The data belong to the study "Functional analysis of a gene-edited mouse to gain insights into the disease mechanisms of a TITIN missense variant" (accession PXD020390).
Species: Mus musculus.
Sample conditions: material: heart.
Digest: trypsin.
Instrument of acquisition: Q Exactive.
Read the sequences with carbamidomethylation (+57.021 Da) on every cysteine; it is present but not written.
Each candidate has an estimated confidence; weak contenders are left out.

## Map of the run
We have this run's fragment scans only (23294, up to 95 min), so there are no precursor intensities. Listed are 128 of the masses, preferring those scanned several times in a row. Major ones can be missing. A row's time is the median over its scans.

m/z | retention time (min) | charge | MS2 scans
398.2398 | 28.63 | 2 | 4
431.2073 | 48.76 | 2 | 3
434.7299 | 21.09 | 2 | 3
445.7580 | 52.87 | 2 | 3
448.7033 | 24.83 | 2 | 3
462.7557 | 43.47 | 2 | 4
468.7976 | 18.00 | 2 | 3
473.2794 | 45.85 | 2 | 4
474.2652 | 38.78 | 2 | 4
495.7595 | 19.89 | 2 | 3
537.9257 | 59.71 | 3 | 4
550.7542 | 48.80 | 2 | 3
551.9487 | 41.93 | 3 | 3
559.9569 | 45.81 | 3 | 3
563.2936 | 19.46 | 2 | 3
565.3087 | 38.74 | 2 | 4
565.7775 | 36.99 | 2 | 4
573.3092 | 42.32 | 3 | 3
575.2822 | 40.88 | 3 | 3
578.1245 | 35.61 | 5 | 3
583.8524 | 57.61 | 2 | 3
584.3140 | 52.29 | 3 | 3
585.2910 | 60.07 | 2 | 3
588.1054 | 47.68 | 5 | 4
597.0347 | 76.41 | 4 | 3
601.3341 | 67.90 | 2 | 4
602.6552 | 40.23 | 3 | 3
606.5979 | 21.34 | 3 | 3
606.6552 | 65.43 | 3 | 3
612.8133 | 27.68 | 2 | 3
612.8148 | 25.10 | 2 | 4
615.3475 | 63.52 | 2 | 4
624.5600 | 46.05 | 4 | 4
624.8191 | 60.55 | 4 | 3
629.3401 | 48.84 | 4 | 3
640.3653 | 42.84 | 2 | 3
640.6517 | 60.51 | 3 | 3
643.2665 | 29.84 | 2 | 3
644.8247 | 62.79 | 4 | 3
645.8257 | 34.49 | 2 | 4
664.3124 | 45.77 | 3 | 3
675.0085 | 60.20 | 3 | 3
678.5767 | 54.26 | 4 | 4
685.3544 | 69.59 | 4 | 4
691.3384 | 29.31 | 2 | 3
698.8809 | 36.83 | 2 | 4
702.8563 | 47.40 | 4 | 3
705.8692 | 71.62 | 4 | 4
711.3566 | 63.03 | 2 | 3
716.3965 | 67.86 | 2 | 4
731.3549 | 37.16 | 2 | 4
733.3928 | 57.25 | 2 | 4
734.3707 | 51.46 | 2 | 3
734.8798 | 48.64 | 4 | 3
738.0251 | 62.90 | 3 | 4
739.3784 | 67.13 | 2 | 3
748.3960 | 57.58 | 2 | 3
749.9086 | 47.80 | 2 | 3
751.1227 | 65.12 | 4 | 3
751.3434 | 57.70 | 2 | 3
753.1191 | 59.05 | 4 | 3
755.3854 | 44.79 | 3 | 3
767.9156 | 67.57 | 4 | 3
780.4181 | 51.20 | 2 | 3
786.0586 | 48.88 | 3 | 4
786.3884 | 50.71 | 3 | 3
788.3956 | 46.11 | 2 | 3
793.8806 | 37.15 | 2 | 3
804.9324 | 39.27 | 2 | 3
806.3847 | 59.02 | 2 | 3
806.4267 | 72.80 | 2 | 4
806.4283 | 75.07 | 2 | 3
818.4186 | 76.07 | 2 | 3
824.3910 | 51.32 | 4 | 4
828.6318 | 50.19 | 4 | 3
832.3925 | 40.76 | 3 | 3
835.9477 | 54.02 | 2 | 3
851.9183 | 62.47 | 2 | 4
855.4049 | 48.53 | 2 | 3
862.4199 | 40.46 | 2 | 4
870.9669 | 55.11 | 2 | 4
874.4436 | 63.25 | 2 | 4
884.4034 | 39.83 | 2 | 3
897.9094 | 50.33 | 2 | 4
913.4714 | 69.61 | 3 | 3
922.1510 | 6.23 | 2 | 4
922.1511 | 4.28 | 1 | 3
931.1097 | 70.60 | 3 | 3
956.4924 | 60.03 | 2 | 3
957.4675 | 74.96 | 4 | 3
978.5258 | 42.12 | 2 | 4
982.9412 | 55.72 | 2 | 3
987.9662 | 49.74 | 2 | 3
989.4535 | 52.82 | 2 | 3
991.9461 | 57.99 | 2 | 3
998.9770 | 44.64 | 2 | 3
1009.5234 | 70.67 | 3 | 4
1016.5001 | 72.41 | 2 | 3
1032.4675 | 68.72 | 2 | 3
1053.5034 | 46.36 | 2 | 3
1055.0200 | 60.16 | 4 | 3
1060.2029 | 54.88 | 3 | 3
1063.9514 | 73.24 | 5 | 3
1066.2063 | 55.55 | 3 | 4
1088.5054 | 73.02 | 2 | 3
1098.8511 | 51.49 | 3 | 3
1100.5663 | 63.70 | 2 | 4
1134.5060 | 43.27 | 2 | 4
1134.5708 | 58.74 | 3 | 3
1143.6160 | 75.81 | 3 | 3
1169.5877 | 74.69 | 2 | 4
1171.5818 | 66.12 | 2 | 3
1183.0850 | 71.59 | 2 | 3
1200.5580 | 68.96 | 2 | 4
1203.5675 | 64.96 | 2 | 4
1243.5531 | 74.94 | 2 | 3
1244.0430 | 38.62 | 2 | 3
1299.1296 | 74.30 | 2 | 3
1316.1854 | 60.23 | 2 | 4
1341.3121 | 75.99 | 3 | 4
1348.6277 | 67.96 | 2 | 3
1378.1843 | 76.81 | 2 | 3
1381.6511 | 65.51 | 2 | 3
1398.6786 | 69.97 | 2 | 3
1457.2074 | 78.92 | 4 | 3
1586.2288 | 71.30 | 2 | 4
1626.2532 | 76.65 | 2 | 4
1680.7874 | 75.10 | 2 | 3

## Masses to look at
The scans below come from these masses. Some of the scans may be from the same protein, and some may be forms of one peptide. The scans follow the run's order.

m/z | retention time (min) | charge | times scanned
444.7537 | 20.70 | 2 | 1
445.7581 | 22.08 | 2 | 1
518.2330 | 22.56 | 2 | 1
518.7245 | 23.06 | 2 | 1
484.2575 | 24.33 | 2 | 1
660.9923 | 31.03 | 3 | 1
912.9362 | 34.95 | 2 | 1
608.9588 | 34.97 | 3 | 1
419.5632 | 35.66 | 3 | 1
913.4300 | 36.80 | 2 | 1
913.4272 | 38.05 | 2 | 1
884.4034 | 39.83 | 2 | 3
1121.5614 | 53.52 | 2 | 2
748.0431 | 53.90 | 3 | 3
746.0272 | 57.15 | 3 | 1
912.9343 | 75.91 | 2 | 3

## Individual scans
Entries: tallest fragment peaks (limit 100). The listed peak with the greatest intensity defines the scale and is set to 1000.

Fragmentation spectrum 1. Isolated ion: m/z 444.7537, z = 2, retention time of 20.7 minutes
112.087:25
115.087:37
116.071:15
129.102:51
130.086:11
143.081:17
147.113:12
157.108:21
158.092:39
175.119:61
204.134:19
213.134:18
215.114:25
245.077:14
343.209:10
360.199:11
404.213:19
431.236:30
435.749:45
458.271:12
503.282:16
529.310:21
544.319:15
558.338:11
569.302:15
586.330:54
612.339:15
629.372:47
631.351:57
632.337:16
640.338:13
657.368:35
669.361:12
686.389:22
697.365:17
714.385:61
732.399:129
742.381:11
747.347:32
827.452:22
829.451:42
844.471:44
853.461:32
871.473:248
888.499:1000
Ions assigned: p (888.499), y8 (732.399), b8 (714.385), y1 (175.119), y7 (631.351), b6 (586.330), a7 (629.372), p-H2O^2 (435.749), y1-NH3 (158.092), b7 (657.368), y5 (431.236), y2-NH3 (215.114), imm. R-NH3 (112.087), a8 (686.389), b5 (529.310), y1-H2O (157.108), b8-NH3 (697.365), y6 (544.319), b6-NH3 (569.302), b7-NH3 (640.338), b4 (458.271), y4 (360.199), a6 (558.338)
Likeliest peptide: RTSLAGAGR
Certainty: 99%
Source protein: Myosin-binding protein C, cardiac-type (Mybpc3, O70468)

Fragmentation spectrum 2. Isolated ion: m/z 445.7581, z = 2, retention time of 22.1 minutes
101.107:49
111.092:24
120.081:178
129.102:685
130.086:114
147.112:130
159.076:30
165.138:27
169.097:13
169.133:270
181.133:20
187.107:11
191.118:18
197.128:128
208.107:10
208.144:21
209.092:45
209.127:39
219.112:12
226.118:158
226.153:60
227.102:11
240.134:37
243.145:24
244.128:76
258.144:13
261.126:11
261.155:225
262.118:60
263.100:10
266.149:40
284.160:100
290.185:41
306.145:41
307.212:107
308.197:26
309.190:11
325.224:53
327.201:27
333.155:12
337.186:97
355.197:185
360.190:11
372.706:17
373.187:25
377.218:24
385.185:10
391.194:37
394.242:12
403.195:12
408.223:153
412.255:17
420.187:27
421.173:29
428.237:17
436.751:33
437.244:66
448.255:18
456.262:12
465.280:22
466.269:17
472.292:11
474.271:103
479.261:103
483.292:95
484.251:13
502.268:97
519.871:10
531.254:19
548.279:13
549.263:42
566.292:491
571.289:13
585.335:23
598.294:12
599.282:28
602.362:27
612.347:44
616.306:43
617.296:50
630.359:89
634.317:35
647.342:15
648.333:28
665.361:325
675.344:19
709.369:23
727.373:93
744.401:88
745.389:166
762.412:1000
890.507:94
Ions assigned: y7 (762.412), y1-H2O (129.102), y5 (566.292), y6 (665.361), internal PV-CO (169.133), y2 (261.155), internal PVSA (355.197), imm. F (120.081), y7-NH3 (745.389), y3 (408.223), y1 (147.112), internal PV (197.128), y1-NH3 (130.086), b3-H2O (307.212), y4 (479.261), internal PVS (284.160), internal PVSAF (502.268), b5 (483.292), p (890.507), b7-NH3 (727.373), b6 (630.359), b7 (744.401), y2-NH3 (244.128), p-NH3^2 (437.244), b2 (226.153), internal FN (262.118), b3 (325.224), a1 (101.107), b6-H2O (612.347), internal PVSAFN (616.306), y5-NH3 (549.263), internal SAF (306.145), internal PVS-H2O (266.149), b2-NH3 (209.127), y3-NH3 (391.194), y4^2 (240.134), p-H2O^2 (436.751), internal SA (159.076), y6-NH3 (648.333), internal SAFN (420.187), a6 (602.362), b3-NH3 (308.197), y2-H2O (243.145), b5-H2O (465.280), b2-H2O (208.144), internal AF-CO (191.118), b7^2 (372.706), b5-NH3 (466.269), b4 (412.255), y5-H2O (548.279), internal VS-H2O (169.097), internal VSA (258.144), b4-H2O (394.242), internal AFN (333.155), internal AF (219.112), internal VS (187.107)
Likeliest peptide: KPVSAFNK
Certainty: 99%
Source protein: Myosin-binding protein C, cardiac-type (Mybpc3, O70468)

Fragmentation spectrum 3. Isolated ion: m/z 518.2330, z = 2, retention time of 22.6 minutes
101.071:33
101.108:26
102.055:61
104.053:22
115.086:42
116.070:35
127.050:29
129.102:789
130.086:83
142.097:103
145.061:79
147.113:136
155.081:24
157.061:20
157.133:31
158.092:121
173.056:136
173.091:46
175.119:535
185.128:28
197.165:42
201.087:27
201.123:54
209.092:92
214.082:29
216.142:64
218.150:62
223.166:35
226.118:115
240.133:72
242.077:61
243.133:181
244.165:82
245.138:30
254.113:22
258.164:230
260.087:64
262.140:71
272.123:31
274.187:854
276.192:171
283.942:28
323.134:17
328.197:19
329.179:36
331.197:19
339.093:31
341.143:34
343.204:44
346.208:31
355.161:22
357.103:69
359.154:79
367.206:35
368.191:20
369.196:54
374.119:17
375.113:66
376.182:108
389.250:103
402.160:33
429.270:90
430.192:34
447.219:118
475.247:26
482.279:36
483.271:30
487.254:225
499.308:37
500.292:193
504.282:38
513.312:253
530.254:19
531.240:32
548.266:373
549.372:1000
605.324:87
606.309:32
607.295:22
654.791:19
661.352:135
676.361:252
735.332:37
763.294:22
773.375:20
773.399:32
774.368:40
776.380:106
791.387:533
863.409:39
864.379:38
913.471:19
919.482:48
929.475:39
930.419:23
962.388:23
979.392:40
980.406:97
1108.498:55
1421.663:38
Ions assigned: y1-H2O (129.102), y5 (548.266), b2 (173.056), y1 (147.113), y6 (661.352), y4 (447.219), y3 (376.182), y7 (776.380), y1-NH3 (130.086), a2 (145.061), y3-NH3 (359.154), y2 (262.140), b4-H2O (357.103), b4 (375.113), b3 (260.087), b3-H2O (242.077), y8 (863.409), y4-NH3 (430.192), y5-NH3 (531.240), imm. K (101.108), y5-H2O (530.254)
Likeliest peptide: DGSDITANDK
Certainty: 99%
Source protein: Myosin-binding protein C, cardiac-type (Mybpc3, O70468)
Further peaks fit a co-eluting peptide: DKDATDLTR (2+, m/z 517.76): y1 (175.119), y3 (389.250), y5 (605.324), y6 (676.361), y7 (791.387), y8 (919.482)

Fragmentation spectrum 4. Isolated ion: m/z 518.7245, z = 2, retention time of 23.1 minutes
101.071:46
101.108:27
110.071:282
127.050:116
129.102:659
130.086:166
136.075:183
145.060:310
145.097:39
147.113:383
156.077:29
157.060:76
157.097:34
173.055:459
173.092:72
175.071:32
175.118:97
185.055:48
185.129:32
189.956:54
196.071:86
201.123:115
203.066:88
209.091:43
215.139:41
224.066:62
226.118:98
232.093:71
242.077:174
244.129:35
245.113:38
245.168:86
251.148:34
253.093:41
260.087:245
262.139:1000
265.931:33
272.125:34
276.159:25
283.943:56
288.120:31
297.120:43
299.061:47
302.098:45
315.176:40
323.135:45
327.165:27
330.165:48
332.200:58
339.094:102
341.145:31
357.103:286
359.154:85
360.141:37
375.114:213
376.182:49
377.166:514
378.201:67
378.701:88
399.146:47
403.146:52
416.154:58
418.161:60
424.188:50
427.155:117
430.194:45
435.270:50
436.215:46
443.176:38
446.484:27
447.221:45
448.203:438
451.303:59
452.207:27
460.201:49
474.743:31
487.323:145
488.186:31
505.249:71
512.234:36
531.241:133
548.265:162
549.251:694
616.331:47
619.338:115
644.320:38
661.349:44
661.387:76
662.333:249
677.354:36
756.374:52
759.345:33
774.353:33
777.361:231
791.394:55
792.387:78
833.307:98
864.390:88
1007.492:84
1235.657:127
Compared with scan 3, the neutral mass is about 0.98 Da heavier. Recurring here: that scan's b2, b3, b4, y1 and y2. Moved by the same mass: scan 3's y3 to 377.166, y4 to 448.203, y5 to 549.251, y6 to 662.333, y7 to 777.361.
Ions assigned: y2 (262.139), y5 (549.251), y1-H2O (129.102), y3 (377.166), b2 (173.055), y4 (448.203), y1 (147.113), a2 (145.060), b4-H2O (357.103), y6 (662.333), b3 (260.087), y7 (777.361), b4 (375.114), b3-H2O (242.077), y1-NH3 (130.086), y5-H2O (531.241), y8 (864.390), internal SD (203.066), y3-H2O (359.154), internal TA (173.092), a3 (232.093), internal TAN[+0.9840]D (403.146), y8-NH3^2 (424.188), internal SD-H2O (185.055), internal DIT (330.165), y4-H2O (430.194), internal AN[+0.9840]D (302.098), internal IT (215.139), internal TA-CO (145.097), y6-H2O (644.320), y2-NH3 (245.113), y3-NH3 (360.141), y2-H2O (244.129), y7-H2O (759.345), internal SD-CO (175.071), internal TAN[+0.9840] (288.120), y9-H2O^2 (452.207), imm. K (101.108)
Likeliest peptide: DGSDITAN[+0.9840]DK
Certainty: 98%
Source protein: Myosin-binding protein C, cardiac-type (Mybpc3, O70468)

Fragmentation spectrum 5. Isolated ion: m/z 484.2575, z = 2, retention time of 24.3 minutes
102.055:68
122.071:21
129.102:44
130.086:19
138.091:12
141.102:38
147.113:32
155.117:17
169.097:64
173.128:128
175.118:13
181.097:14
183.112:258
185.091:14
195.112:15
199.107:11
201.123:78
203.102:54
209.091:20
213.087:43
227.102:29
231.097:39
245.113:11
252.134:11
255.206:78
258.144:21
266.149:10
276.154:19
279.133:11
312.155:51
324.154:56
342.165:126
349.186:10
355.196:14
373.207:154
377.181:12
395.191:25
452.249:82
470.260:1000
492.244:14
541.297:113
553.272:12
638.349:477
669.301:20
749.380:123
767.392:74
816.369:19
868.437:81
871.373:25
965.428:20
Ions assigned: y4 (470.260), y6 (638.349), b2-H2O (183.112), y3 (373.207), a2 (173.128), y7-H2O (749.380), y5 (541.297), y4-H2O (452.249), y8 (868.437), b2 (201.123), y7 (767.392), imm. E (102.055), internal PA (169.097), internal PPE (324.154), internal TE-CO (203.102), b3-H2O (312.155), y1-H2O (129.102), internal TE-H2O (213.087), internal TE (231.097), internal PA-CO (141.102), y1 (147.113), internal EP (227.102), internal EPAP (395.191), y2-H2O (258.144), internal EP-H2O (209.091), y1-NH3 (130.086), y2 (276.154), internal PP (195.112), y3-H2O (355.196), internal PAPPE (492.244), internal EP-CO (199.107), internal PAP (266.149)
Likeliest peptide: VTEPAPPEK
Certainty: 99%
Source protein: Myosin-binding protein C, cardiac-type (Mybpc3, O70468)

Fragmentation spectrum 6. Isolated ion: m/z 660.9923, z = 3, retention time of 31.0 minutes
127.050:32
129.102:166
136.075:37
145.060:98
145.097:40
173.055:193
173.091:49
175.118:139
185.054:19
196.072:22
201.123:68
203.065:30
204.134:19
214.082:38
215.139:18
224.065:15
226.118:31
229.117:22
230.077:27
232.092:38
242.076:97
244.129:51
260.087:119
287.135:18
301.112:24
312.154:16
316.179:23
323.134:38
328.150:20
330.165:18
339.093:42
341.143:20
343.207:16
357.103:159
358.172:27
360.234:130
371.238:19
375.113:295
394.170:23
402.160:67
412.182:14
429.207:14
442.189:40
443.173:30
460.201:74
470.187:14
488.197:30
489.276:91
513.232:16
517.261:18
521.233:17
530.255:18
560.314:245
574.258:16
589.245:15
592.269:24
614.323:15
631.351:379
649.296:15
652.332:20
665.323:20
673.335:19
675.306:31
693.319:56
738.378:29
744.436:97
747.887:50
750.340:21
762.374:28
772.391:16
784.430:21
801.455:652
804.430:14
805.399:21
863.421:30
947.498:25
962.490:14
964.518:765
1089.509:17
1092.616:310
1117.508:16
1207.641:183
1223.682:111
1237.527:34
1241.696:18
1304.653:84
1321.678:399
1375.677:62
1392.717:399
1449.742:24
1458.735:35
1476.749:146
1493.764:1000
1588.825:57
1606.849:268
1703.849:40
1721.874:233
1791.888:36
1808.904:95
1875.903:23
Relative to scan 3, this peptide measures about 945.50 Da heavier. The peaks in common include scan 3's b2, b3 and b4. Shifted by that mass: that scan's y1 to 1092.616 (y10 here), y2 to 1207.641 (y11 here), y3 to 1321.678 (y12 here), y4 to 1392.717 (y13 here), y5 to 1493.764 (y14 here).
Ions assigned: y14 (1493.764), y9 (964.518), y8 (801.455), y13 (1392.717), y12 (1321.678), y6 (631.351), y10 (1092.616), b4 (375.113), y15 (1606.849), y5 (560.314), y16 (1721.874), b2 (173.055), y11 (1207.641), b4-H2O (357.103), y14-NH3 (1476.749), y1 (175.118), y3 (360.234), b3 (260.087), a2 (145.060), y7 (744.436), b3-H2O (242.076), y17 (1808.904), y4 (489.276), y12-NH3 (1304.653), a5 (460.201), internal DI-CO (201.123), internal TAND (402.160), y15-H2O (1588.825), internal DK (244.129), internal TA (173.091), internal TA-CO (145.097), a3 (232.092), imm. Y (136.075), y17-NH3 (1791.888), b12 (1237.527), internal SD (203.065), b5 (488.197), y14-H2O^2 (738.378), internal ND (230.077), internal NDK (358.172), y9-NH3 (947.498), internal AND (301.112), y6^2 (316.179), internal DI (229.117), y8-NH3 (784.430), y12-H2O^2 (652.332), internal SD-H2O (185.054), internal IT (215.139), internal TAN (287.135), internal DIT (330.165), internal NDKY (521.233), y3-NH3 (343.207), internal DIT-H2O (312.154), b6 (589.245), y6-NH3 (614.323), b5-H2O (470.187), internal ANDK (429.207)
Likeliest peptide: DGSDITANDKYGLAAEGKR
Certainty: 99%
Source protein: Myosin-binding protein C, cardiac-type (Mybpc3, O70468)

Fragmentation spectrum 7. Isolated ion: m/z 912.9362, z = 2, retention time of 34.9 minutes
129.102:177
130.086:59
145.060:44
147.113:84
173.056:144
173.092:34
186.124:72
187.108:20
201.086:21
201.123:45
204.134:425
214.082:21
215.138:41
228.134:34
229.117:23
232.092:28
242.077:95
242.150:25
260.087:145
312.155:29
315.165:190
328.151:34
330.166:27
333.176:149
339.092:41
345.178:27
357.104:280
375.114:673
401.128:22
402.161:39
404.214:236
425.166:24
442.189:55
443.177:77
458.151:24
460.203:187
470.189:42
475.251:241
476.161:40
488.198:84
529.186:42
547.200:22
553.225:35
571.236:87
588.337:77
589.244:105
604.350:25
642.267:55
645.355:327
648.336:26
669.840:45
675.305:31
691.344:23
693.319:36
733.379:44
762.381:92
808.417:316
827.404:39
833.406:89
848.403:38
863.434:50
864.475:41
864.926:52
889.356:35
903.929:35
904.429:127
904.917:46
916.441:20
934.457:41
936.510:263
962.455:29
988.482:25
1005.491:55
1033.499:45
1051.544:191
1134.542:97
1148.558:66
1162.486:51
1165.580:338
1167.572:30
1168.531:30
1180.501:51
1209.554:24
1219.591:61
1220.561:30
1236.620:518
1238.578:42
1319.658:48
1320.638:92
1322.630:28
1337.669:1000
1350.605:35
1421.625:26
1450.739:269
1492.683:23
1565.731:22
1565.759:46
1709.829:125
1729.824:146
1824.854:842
Relative to scan 6, the neutral mass is about 156.10 Da lighter. Recurring here: scan 6's b2, b3, b4, b5 and b6. Moved by the same mass: that scan's y3 to 204.134 (y2 here), y4 to 333.176 (y3 here), y5 to 404.214 (y4 here), y6 to 475.251 (y5 here), y7 to 588.337 (y6 here).
Ions assigned: y13 (1337.669), p (1824.854), b4 (375.114), y12 (1236.620), y2 (204.134), y11 (1165.580), y7 (645.355), y8 (808.417), b4-H2O (357.104), y14 (1450.739), y9 (936.510), y5 (475.251), y4 (404.214), y10 (1051.544), y3-H2O (315.165), a5 (460.203), y1-H2O (129.102), y3 (333.176), b3 (260.087), b2 (173.056), y17 (1709.829), b6 (589.244), b3-H2O (242.077), y13-NH3 (1320.638), b6-H2O (571.236), b5 (488.198), y1 (147.113), y6 (588.337), y2-H2O (186.124), y11-NH3 (1148.558), y12-NH3 (1219.591), y1-NH3 (130.086), b7-H2O (642.267), b11 (1180.501), y13-H2O (1319.658), internal DI-CO (201.123), a2 (145.060), b5-H2O (470.189), internal IT (215.138), internal TAND (402.161), b9 (889.356), p-H2O^2 (903.929), b13 (1350.605), internal TA (173.092), internal DIT-H2O (312.155), a3 (232.092), internal DIT (330.166), internal GLA (242.150), internal DI (229.117), b15 (1492.683), internal AE (201.086), y2-NH3 (187.108)
Likeliest peptide: DGSDITANDKYGLAAEGK
Certainty: 99%
Source protein: Myosin-binding protein C, cardiac-type (Mybpc3, O70468)

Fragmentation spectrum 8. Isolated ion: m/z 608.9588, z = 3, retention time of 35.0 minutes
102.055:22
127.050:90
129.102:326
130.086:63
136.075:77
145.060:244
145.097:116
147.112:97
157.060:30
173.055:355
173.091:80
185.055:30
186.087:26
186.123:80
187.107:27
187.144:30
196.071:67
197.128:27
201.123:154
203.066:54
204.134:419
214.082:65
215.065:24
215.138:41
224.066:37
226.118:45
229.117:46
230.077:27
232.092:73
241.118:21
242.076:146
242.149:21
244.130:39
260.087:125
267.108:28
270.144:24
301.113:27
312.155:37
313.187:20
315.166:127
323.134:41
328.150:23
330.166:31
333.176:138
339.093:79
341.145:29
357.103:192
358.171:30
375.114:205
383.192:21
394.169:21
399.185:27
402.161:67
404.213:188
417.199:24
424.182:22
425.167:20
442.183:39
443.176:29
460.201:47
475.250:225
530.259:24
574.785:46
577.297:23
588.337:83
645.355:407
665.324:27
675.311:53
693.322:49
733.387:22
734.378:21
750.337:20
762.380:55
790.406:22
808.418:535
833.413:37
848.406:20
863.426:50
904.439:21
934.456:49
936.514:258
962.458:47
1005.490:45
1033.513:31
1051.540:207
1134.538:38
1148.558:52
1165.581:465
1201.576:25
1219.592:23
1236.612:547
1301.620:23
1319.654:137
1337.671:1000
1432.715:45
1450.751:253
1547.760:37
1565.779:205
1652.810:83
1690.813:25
The same neutral mass as scan 7, in a different charge state and at about the same time. Recurring here: scan 7's y7, y8, y9, y10, y11, y12, y13 and y14.
Ions assigned: y13 (1337.671), y12 (1236.612), y8 (808.418), y11 (1165.581), y2 (204.134), y7 (645.355), b2 (173.055), y1-H2O (129.102), y9 (936.514), y14 (1450.751), a2 (145.060), y5 (475.250), y10 (1051.540), y15 (1565.779), b4 (375.114), b4-H2O (357.103), y4 (404.213), internal DI-CO (201.123), b3-H2O (242.076), y3 (333.176), y13-H2O (1319.654), y3-H2O (315.166), b3 (260.087), internal TA-CO (145.097), y1 (147.112), y16 (1652.810), y6 (588.337), y2-H2O (186.123), internal TA (173.091), imm. Y (136.075), a3 (232.092), internal TAND (402.161), y1-NH3 (130.086), internal SD (203.066), y11-NH3 (1148.558), internal DI (229.117), y11-NH3^2 (574.785), internal IT (215.138), internal DK (244.130), internal DIT-H2O (312.155), y15-H2O (1547.760), internal DIT (330.166), internal IT-CO (187.144), internal SD-H2O (185.055), internal NDK (358.171), internal ND (230.077), internal AND (301.113), internal IT-H2O (197.128), y2-NH3 (187.107), internal AN (186.087), internal SDIT (417.199), y12-NH3 (1219.592), y8-H2O (790.406), imm. E (102.055), internal GLA (242.149), internal GLAA (313.187)
Likeliest peptide: DGSDITANDKYGLAAEGK
Certainty: 99%
Source protein: Myosin-binding protein C, cardiac-type (Mybpc3, O70468)

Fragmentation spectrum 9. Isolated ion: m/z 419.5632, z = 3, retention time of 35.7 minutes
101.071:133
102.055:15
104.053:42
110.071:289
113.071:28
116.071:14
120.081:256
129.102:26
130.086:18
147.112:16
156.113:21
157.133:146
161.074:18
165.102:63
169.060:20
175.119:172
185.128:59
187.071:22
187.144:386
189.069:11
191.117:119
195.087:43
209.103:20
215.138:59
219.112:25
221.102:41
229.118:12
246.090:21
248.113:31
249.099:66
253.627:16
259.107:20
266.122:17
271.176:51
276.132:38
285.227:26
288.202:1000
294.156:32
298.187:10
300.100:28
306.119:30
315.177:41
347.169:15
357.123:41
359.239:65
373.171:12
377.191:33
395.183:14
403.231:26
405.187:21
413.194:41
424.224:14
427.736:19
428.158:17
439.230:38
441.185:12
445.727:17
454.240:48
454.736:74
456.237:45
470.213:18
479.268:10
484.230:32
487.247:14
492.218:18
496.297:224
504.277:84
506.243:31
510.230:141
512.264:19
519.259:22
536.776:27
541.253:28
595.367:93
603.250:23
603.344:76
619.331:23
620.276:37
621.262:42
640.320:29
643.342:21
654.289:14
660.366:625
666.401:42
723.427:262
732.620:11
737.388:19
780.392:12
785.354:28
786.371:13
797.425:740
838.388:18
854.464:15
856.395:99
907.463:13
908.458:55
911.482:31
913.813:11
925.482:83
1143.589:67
Ions assigned: y2 (288.202), y7 (797.425), y6 (660.366), imm. H (110.071), imm. F (120.081), y1 (175.119), a2 (157.133), imm. Q (101.071), internal AF-CO (191.117), y4 (504.277), y8 (925.482), y5 (603.344), y8-NH3^2 (454.736), y10 (1143.589), b2 (185.128), y8-NH3 (908.458), y2-NH3 (271.176), y8-H2O^2 (454.240), internal HG (195.087), internal FQH (413.194), internal FQ (276.132), internal HGV (294.156), internal AFQH (484.230), y9^2 (536.776), y3 (403.231), internal AF (219.112), y6-NH3 (643.342), internal FQHG (470.213), internal QH (266.122), internal AFQ (347.169), y4-NH3 (487.247), y7-NH3 (780.392), internal DL (229.118), internal GVTD (373.171)
Likeliest peptide: IAFQHGVTDLR
Certainty: 99%
Source protein: a variant or close relative of Myosin-binding protein C, cardiac-type (Mybpc3, O70468)

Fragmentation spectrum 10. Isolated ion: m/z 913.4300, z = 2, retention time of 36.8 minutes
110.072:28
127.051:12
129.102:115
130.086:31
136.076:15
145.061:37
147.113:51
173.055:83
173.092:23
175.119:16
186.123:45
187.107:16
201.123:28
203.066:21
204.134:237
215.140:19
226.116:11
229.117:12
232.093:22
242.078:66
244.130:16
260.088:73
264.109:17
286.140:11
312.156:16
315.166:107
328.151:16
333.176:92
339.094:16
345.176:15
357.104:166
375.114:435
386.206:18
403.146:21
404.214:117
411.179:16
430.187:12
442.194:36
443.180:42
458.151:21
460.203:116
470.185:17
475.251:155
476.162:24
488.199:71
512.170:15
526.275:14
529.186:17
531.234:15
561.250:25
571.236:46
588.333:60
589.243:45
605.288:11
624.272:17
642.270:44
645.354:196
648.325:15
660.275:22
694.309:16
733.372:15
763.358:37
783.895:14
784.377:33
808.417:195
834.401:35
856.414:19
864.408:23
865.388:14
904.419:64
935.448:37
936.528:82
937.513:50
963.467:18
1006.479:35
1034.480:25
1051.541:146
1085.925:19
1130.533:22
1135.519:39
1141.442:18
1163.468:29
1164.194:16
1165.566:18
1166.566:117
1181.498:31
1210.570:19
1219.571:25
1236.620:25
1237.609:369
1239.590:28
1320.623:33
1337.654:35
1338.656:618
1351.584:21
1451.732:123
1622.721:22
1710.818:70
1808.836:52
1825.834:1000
Relative to scan 7, this peptide measures about 0.99 Da heavier. Shared peaks include scan 7's y3, y4, y5, y6, y7, y8, y9 and y10. Moved by the same mass: that scan's b11 to 1181.498, b13 to 1351.584, y11 to 1166.566, y12 to 1237.609, y13 to 1338.656.
Ions assigned: p (1825.834), y13 (1338.656), b4 (375.114), y12 (1237.609), y2 (204.134), y7 (645.354), y8 (808.417), b4-H2O (357.104), y5 (475.251), y10 (1051.541), y14 (1451.732), y11 (1166.566), y4 (404.214), a5 (460.203), y1-H2O (129.102), y3-H2O (315.166), y3 (333.176), b2 (173.055), y9 (936.528), b3 (260.088), b5 (488.199), y17 (1710.818), b3-H2O (242.078), p-H2O^2 (904.419), y6 (588.333), y1 (147.113), b6-H2O (571.236), y2-H2O (186.123), b6 (589.243), b7-H2O (642.270), a2 (145.061), y13-H2O (1320.623), b11 (1181.498), y1-NH3 (130.086), b11-H2O (1163.468), internal DI-CO (201.123), a6 (561.250), internal TA (173.092), b7 (660.275), a3 (232.093), b16 (1622.721), internal TAN[+0.9840]D (403.146), internal SD (203.066), b13 (1351.584), internal IT (215.140), y4-H2O (386.206), b5-H2O (470.185), y2-NH3 (187.107), internal DK (244.130), imm. Y (136.076), y15^2 (783.895), y10^2 (526.275), internal DI (229.117)
Likeliest peptide: DGSDITAN[+0.9840]DKYGLAAEGK
Certainty: 99%
Source protein: Myosin-binding protein C, cardiac-type (Mybpc3, O70468)

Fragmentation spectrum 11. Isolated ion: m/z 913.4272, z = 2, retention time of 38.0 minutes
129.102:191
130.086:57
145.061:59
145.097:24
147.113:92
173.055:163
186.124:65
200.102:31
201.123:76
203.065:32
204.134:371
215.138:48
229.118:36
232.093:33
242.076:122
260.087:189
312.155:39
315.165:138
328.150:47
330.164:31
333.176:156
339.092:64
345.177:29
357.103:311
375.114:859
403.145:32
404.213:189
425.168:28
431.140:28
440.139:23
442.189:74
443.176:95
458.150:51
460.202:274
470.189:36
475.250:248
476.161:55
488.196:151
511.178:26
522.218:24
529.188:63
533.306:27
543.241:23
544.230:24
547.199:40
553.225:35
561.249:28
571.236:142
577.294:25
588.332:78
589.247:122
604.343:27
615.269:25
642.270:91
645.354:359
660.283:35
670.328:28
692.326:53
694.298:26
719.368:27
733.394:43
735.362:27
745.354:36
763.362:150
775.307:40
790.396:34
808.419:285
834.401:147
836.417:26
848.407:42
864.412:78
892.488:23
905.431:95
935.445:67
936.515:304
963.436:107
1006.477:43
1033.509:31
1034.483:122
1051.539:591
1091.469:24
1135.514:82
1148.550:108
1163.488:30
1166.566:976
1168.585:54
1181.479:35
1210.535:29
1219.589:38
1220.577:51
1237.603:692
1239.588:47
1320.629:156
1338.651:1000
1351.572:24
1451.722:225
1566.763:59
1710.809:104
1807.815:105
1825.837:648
Same precursor as scan 10. The peaks in common include scan 10's y8, y9, y10, y11, y12, y13, y14 and y17.
Ions assigned: y13 (1338.651), y11 (1166.566), b4 (375.114), y12 (1237.603), p (1825.837), y10 (1051.539), y2 (204.134), y7 (645.354), b4-H2O (357.103), y9 (936.515), y8 (808.419), a5 (460.202), y5 (475.250), y14 (1451.722), y1-H2O (129.102), y4 (404.213), b3 (260.087), b2 (173.055), y3 (333.176), y13-H2O (1320.629), b5 (488.196), b6-H2O (571.236), y3-H2O (315.165), b6 (589.247), b3-H2O (242.076), y11-H2O (1148.550), y17 (1710.809), y1 (147.113), b7-H2O (642.270), y6 (588.332), internal DI-CO (201.123), y2-H2O (186.124), y15 (1566.763), a2 (145.061), y1-NH3 (130.086), y12-NH3 (1220.577), internal IT (215.138), b8 (775.307), internal DIT-H2O (312.155), y12-H2O (1219.589), internal DI (229.118), b5-H2O (470.189), b7 (660.283), a3 (232.093), internal SD (203.065), internal TAN[+0.9840]D (403.145), internal DIT (330.164), b11-H2O (1163.488), a6 (561.249), internal N[+0.9840]DKY (522.218)
Likeliest peptide: DGSDITAN[+0.9840]DKYGLAAEGK
Certainty: 99%
Source protein: Myosin-binding protein C, cardiac-type (Mybpc3, O70468)

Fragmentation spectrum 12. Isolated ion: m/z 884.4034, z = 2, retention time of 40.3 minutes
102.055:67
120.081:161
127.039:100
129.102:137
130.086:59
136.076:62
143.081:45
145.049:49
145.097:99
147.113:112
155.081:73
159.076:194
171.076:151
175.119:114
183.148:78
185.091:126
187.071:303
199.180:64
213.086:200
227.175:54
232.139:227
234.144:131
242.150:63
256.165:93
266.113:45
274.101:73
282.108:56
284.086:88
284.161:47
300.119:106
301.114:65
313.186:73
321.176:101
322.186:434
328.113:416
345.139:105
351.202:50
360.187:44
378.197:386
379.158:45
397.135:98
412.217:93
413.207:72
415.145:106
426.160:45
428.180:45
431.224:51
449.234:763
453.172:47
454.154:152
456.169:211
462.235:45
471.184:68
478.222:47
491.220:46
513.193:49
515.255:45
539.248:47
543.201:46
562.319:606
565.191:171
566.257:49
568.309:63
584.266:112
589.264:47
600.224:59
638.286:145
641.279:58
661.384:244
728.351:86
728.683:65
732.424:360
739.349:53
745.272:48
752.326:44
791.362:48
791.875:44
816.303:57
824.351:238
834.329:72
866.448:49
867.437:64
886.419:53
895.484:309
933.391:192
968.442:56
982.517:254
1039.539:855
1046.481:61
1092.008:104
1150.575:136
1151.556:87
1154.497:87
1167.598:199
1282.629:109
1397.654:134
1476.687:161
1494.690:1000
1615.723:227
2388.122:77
Ions assigned: y15 (1494.690), y11 (1039.539), y5 (449.234), y6 (562.319), internal PDD (328.113), y4 (378.197), y8 (732.424), y9 (895.484), b2 (187.071), y10 (982.517), y7 (661.384), internal PDDQ (456.169), internal PD (213.086), y12 (1167.598), a2 (159.076), y15-H2O (1476.687), y1-H2O (129.102), y12-NH3 (1150.575), y14 (1397.654), y2 (234.144), internal SP (185.091), y1 (147.113), y13 (1282.629), internal SPD (300.119), internal SPDD (415.145), y3 (321.176), b3 (274.101), internal DQG (301.114), internal IAG (242.150), imm. Y (136.076), internal PDDQGS (600.224), y1-NH3 (130.086), internal SPD-H2O (282.108), y15-NH3^2 (739.349), y5-H2O (431.224), internal PDDQG (513.193), internal GSYA (379.158), y4-H2O (360.187)
Likeliest peptide: DASPDDQGSYAVIAGSSK
Certainty: 99%
Source protein: Myosin-binding protein C, cardiac-type (Mybpc3, O70468)

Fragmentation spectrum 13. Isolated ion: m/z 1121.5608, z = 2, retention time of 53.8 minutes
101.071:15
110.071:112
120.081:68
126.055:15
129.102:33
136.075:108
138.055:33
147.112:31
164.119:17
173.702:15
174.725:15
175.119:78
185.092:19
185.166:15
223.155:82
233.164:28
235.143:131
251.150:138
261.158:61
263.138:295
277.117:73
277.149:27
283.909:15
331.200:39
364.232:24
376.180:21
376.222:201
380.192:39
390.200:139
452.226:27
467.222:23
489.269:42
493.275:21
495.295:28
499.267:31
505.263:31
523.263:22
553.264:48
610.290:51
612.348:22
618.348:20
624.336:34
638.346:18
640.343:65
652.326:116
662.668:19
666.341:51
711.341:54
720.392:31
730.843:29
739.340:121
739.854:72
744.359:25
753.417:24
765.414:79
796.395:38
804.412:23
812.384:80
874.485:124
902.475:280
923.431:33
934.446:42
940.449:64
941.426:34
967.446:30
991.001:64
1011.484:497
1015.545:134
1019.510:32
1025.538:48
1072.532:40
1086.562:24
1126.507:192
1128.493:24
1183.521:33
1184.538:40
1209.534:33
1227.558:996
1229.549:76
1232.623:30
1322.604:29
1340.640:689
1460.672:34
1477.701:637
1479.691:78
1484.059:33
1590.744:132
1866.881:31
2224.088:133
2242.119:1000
Ions assigned: p (2242.119), y12 (1227.558), y13 (1340.640), y14 (1477.701), y10 (1011.484), b2 (263.138), b7 (902.475), b3 (376.222), y11 (1126.507), internal LFE (390.200), internal LH (251.150), b8 (1015.545), a2 (235.143), a7 (874.485), b5 (652.326), imm. H (110.071), imm. Y (136.075), internal LH-CO (223.155), y8 (812.384), b6 (765.414), y1 (175.119), internal FE (277.117), imm. F (120.081), y9 (940.449), internal LF (261.158), y7 (711.341), y6 (610.290), internal YLFE (553.264), internal ELH (380.192), y14-NH3 (1460.672), a5 (624.336), y12-H2O (1209.534), y9-NH3 (923.431), y17 (1866.881), y14-NH3^2 (730.843), internal LF-CO (233.164), y4 (452.226), internal LHI (364.232), internal HITD (467.222), y5 (523.263), internal ELHI (493.275), imm. Q (101.071)
Likeliest peptide: VYLFELHITDAQTTSAGGYR
Certainty: 98%
Source protein: Myosin-binding protein C, cardiac-type (Mybpc3, O70468)

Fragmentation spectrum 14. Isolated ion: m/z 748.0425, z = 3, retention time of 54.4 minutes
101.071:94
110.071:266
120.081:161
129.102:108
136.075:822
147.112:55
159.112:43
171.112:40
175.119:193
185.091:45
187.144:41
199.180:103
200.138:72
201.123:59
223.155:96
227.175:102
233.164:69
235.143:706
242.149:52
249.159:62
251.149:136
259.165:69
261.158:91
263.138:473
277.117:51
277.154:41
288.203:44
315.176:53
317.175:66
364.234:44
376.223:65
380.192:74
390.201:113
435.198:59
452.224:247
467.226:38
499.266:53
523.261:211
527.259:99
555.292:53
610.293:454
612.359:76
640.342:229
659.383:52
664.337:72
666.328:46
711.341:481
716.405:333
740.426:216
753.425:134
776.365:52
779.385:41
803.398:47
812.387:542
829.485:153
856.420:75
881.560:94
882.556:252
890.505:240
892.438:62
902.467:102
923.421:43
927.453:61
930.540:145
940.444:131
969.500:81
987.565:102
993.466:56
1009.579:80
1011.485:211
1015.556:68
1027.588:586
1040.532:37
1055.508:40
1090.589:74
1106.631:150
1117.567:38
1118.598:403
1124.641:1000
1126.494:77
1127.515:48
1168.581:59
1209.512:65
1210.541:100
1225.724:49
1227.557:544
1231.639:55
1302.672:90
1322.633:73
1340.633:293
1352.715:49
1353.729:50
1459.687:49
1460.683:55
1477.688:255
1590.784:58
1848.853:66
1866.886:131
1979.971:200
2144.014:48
The same neutral mass as scan 13, at another charge. Shared peaks include that scan's y8, y9, y10, y11, y12, y13, y14 and y17.
Ions assigned: imm. Y (136.075), a2 (235.143), y12 (1227.557), y8 (812.387), y7 (711.341), b2 (263.138), y6 (610.293), y13 (1340.633), imm. H (110.071), y14 (1477.688), y4 (452.224), y5 (523.261), y10 (1011.485), y18 (1979.971), y1 (175.119), imm. F (120.081), internal LH (251.149), y9 (940.444), y17 (1866.886), internal LFE (390.201), a8 (987.565), b7 (902.467), y12-NH3 (1210.541), internal FELH (527.259), internal LH-CO (223.155), imm. Q (101.071), internal LF (261.158), b11 (1302.672), y11 (1126.494), internal ELH (380.192), y13-H2O (1322.633), internal LF-CO (233.164), b8 (1015.556), b3 (376.223), internal YL-CO (249.159), y4-NH3 (435.198), y15 (1590.784), y10-H2O (993.466), b10 (1231.639), y14-NH3 (1460.683), internal FE (277.117), y14-H2O (1459.687), internal LHI (364.234), y9-NH3 (923.421), internal YL (277.154), internal HITD (467.226)
Likeliest peptide: VYLFELHITDAQTTSAGGYR
Certainty: 99%
Source protein: Myosin-binding protein C, cardiac-type (Mybpc3, O70468)

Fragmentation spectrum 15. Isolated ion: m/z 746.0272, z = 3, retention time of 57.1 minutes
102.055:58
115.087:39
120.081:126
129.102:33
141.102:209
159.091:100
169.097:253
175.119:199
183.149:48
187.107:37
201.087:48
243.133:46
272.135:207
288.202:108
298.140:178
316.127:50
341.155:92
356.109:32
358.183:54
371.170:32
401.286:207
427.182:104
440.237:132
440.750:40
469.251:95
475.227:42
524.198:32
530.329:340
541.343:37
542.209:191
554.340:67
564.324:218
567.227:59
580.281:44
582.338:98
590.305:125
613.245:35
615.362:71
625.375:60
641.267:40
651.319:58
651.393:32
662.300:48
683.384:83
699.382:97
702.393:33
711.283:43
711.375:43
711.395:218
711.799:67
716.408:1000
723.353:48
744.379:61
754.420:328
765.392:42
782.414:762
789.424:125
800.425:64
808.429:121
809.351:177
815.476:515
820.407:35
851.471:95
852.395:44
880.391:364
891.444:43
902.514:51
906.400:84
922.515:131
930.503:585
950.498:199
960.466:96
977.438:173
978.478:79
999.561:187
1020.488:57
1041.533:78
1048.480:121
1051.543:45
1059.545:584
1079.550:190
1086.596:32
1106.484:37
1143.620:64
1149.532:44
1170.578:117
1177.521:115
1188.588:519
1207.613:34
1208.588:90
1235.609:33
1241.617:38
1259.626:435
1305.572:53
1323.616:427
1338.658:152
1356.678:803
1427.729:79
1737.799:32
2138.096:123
Ions assigned: nothing assigned
Likeliest peptide: none found

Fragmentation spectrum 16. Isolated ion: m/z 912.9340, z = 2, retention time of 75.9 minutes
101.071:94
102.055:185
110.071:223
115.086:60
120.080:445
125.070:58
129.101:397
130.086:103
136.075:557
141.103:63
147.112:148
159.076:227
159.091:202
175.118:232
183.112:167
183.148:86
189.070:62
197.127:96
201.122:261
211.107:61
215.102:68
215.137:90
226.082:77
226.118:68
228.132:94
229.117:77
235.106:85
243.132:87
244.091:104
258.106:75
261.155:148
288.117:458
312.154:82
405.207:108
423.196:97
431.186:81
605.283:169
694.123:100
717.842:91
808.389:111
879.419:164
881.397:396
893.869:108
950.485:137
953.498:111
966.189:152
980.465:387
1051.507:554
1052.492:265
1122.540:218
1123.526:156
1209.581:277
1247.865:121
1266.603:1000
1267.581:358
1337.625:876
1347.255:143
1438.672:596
Ions assigned: y12 (1266.603), y13 (1337.625), y14 (1438.672), y9 (1051.507), b3 (288.117), imm. F (120.080), y7 (881.397), y8 (980.465), y11 (1209.581), internal VT (201.122), y1 (175.118), b2 (159.076), y10 (1122.540), imm. E (102.055), y5 (605.283), internal VT-H2O (183.112), y3 (405.207), internal EV (229.117), internal EV-H2O (211.107)
Likeliest peptide: SAEVTAGSAAVFEAETER
Certainty: 99%
Source protein: Myosin-binding protein C, cardiac-type (Mybpc3, O70468)

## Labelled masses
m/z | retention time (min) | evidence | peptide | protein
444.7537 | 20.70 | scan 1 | RTSLAGAGR | Mybpc3
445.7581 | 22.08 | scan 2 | KPVSAFNK | Mybpc3
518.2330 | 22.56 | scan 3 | DGSDITANDK | Mybpc3
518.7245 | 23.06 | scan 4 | DGSDITAN[+0.9840]DK | Mybpc3
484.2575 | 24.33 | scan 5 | VTEPAPPEK | Mybpc3
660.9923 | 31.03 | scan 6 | DGSDITANDKYGLAAEGKR | Mybpc3
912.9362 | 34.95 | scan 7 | DGSDITANDKYGLAAEGK | Mybpc3
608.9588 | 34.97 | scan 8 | DGSDITANDKYGLAAEGK | Mybpc3
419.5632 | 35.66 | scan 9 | IAFQHGVTDLR | a variant or close relative of Mybpc3
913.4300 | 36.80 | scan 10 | DGSDITAN[+0.9840]DKYGLAAEGK | Mybpc3
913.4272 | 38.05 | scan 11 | DGSDITAN[+0.9840]DKYGLAAEGK | Mybpc3
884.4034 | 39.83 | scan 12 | DASPDDQGSYAVIAGSSK | Mybpc3
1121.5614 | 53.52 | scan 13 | VYLFELHITDAQTTSAGGYR | Mybpc3
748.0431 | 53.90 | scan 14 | VYLFELHITDAQTTSAGGYR | Mybpc3
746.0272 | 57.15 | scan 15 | unknown | -
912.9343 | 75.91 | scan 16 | SAEVTAGSAAVFEAETER | Mybpc3

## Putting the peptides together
- Scans 1, 2, 3, 4, 5, 6, 7, 8, 9, 10, 11, 12, 13, 14 and 16: 10 peptides of Myosin-binding protein C, cardiac-type (Mybpc3, O70468) or of its close relatives.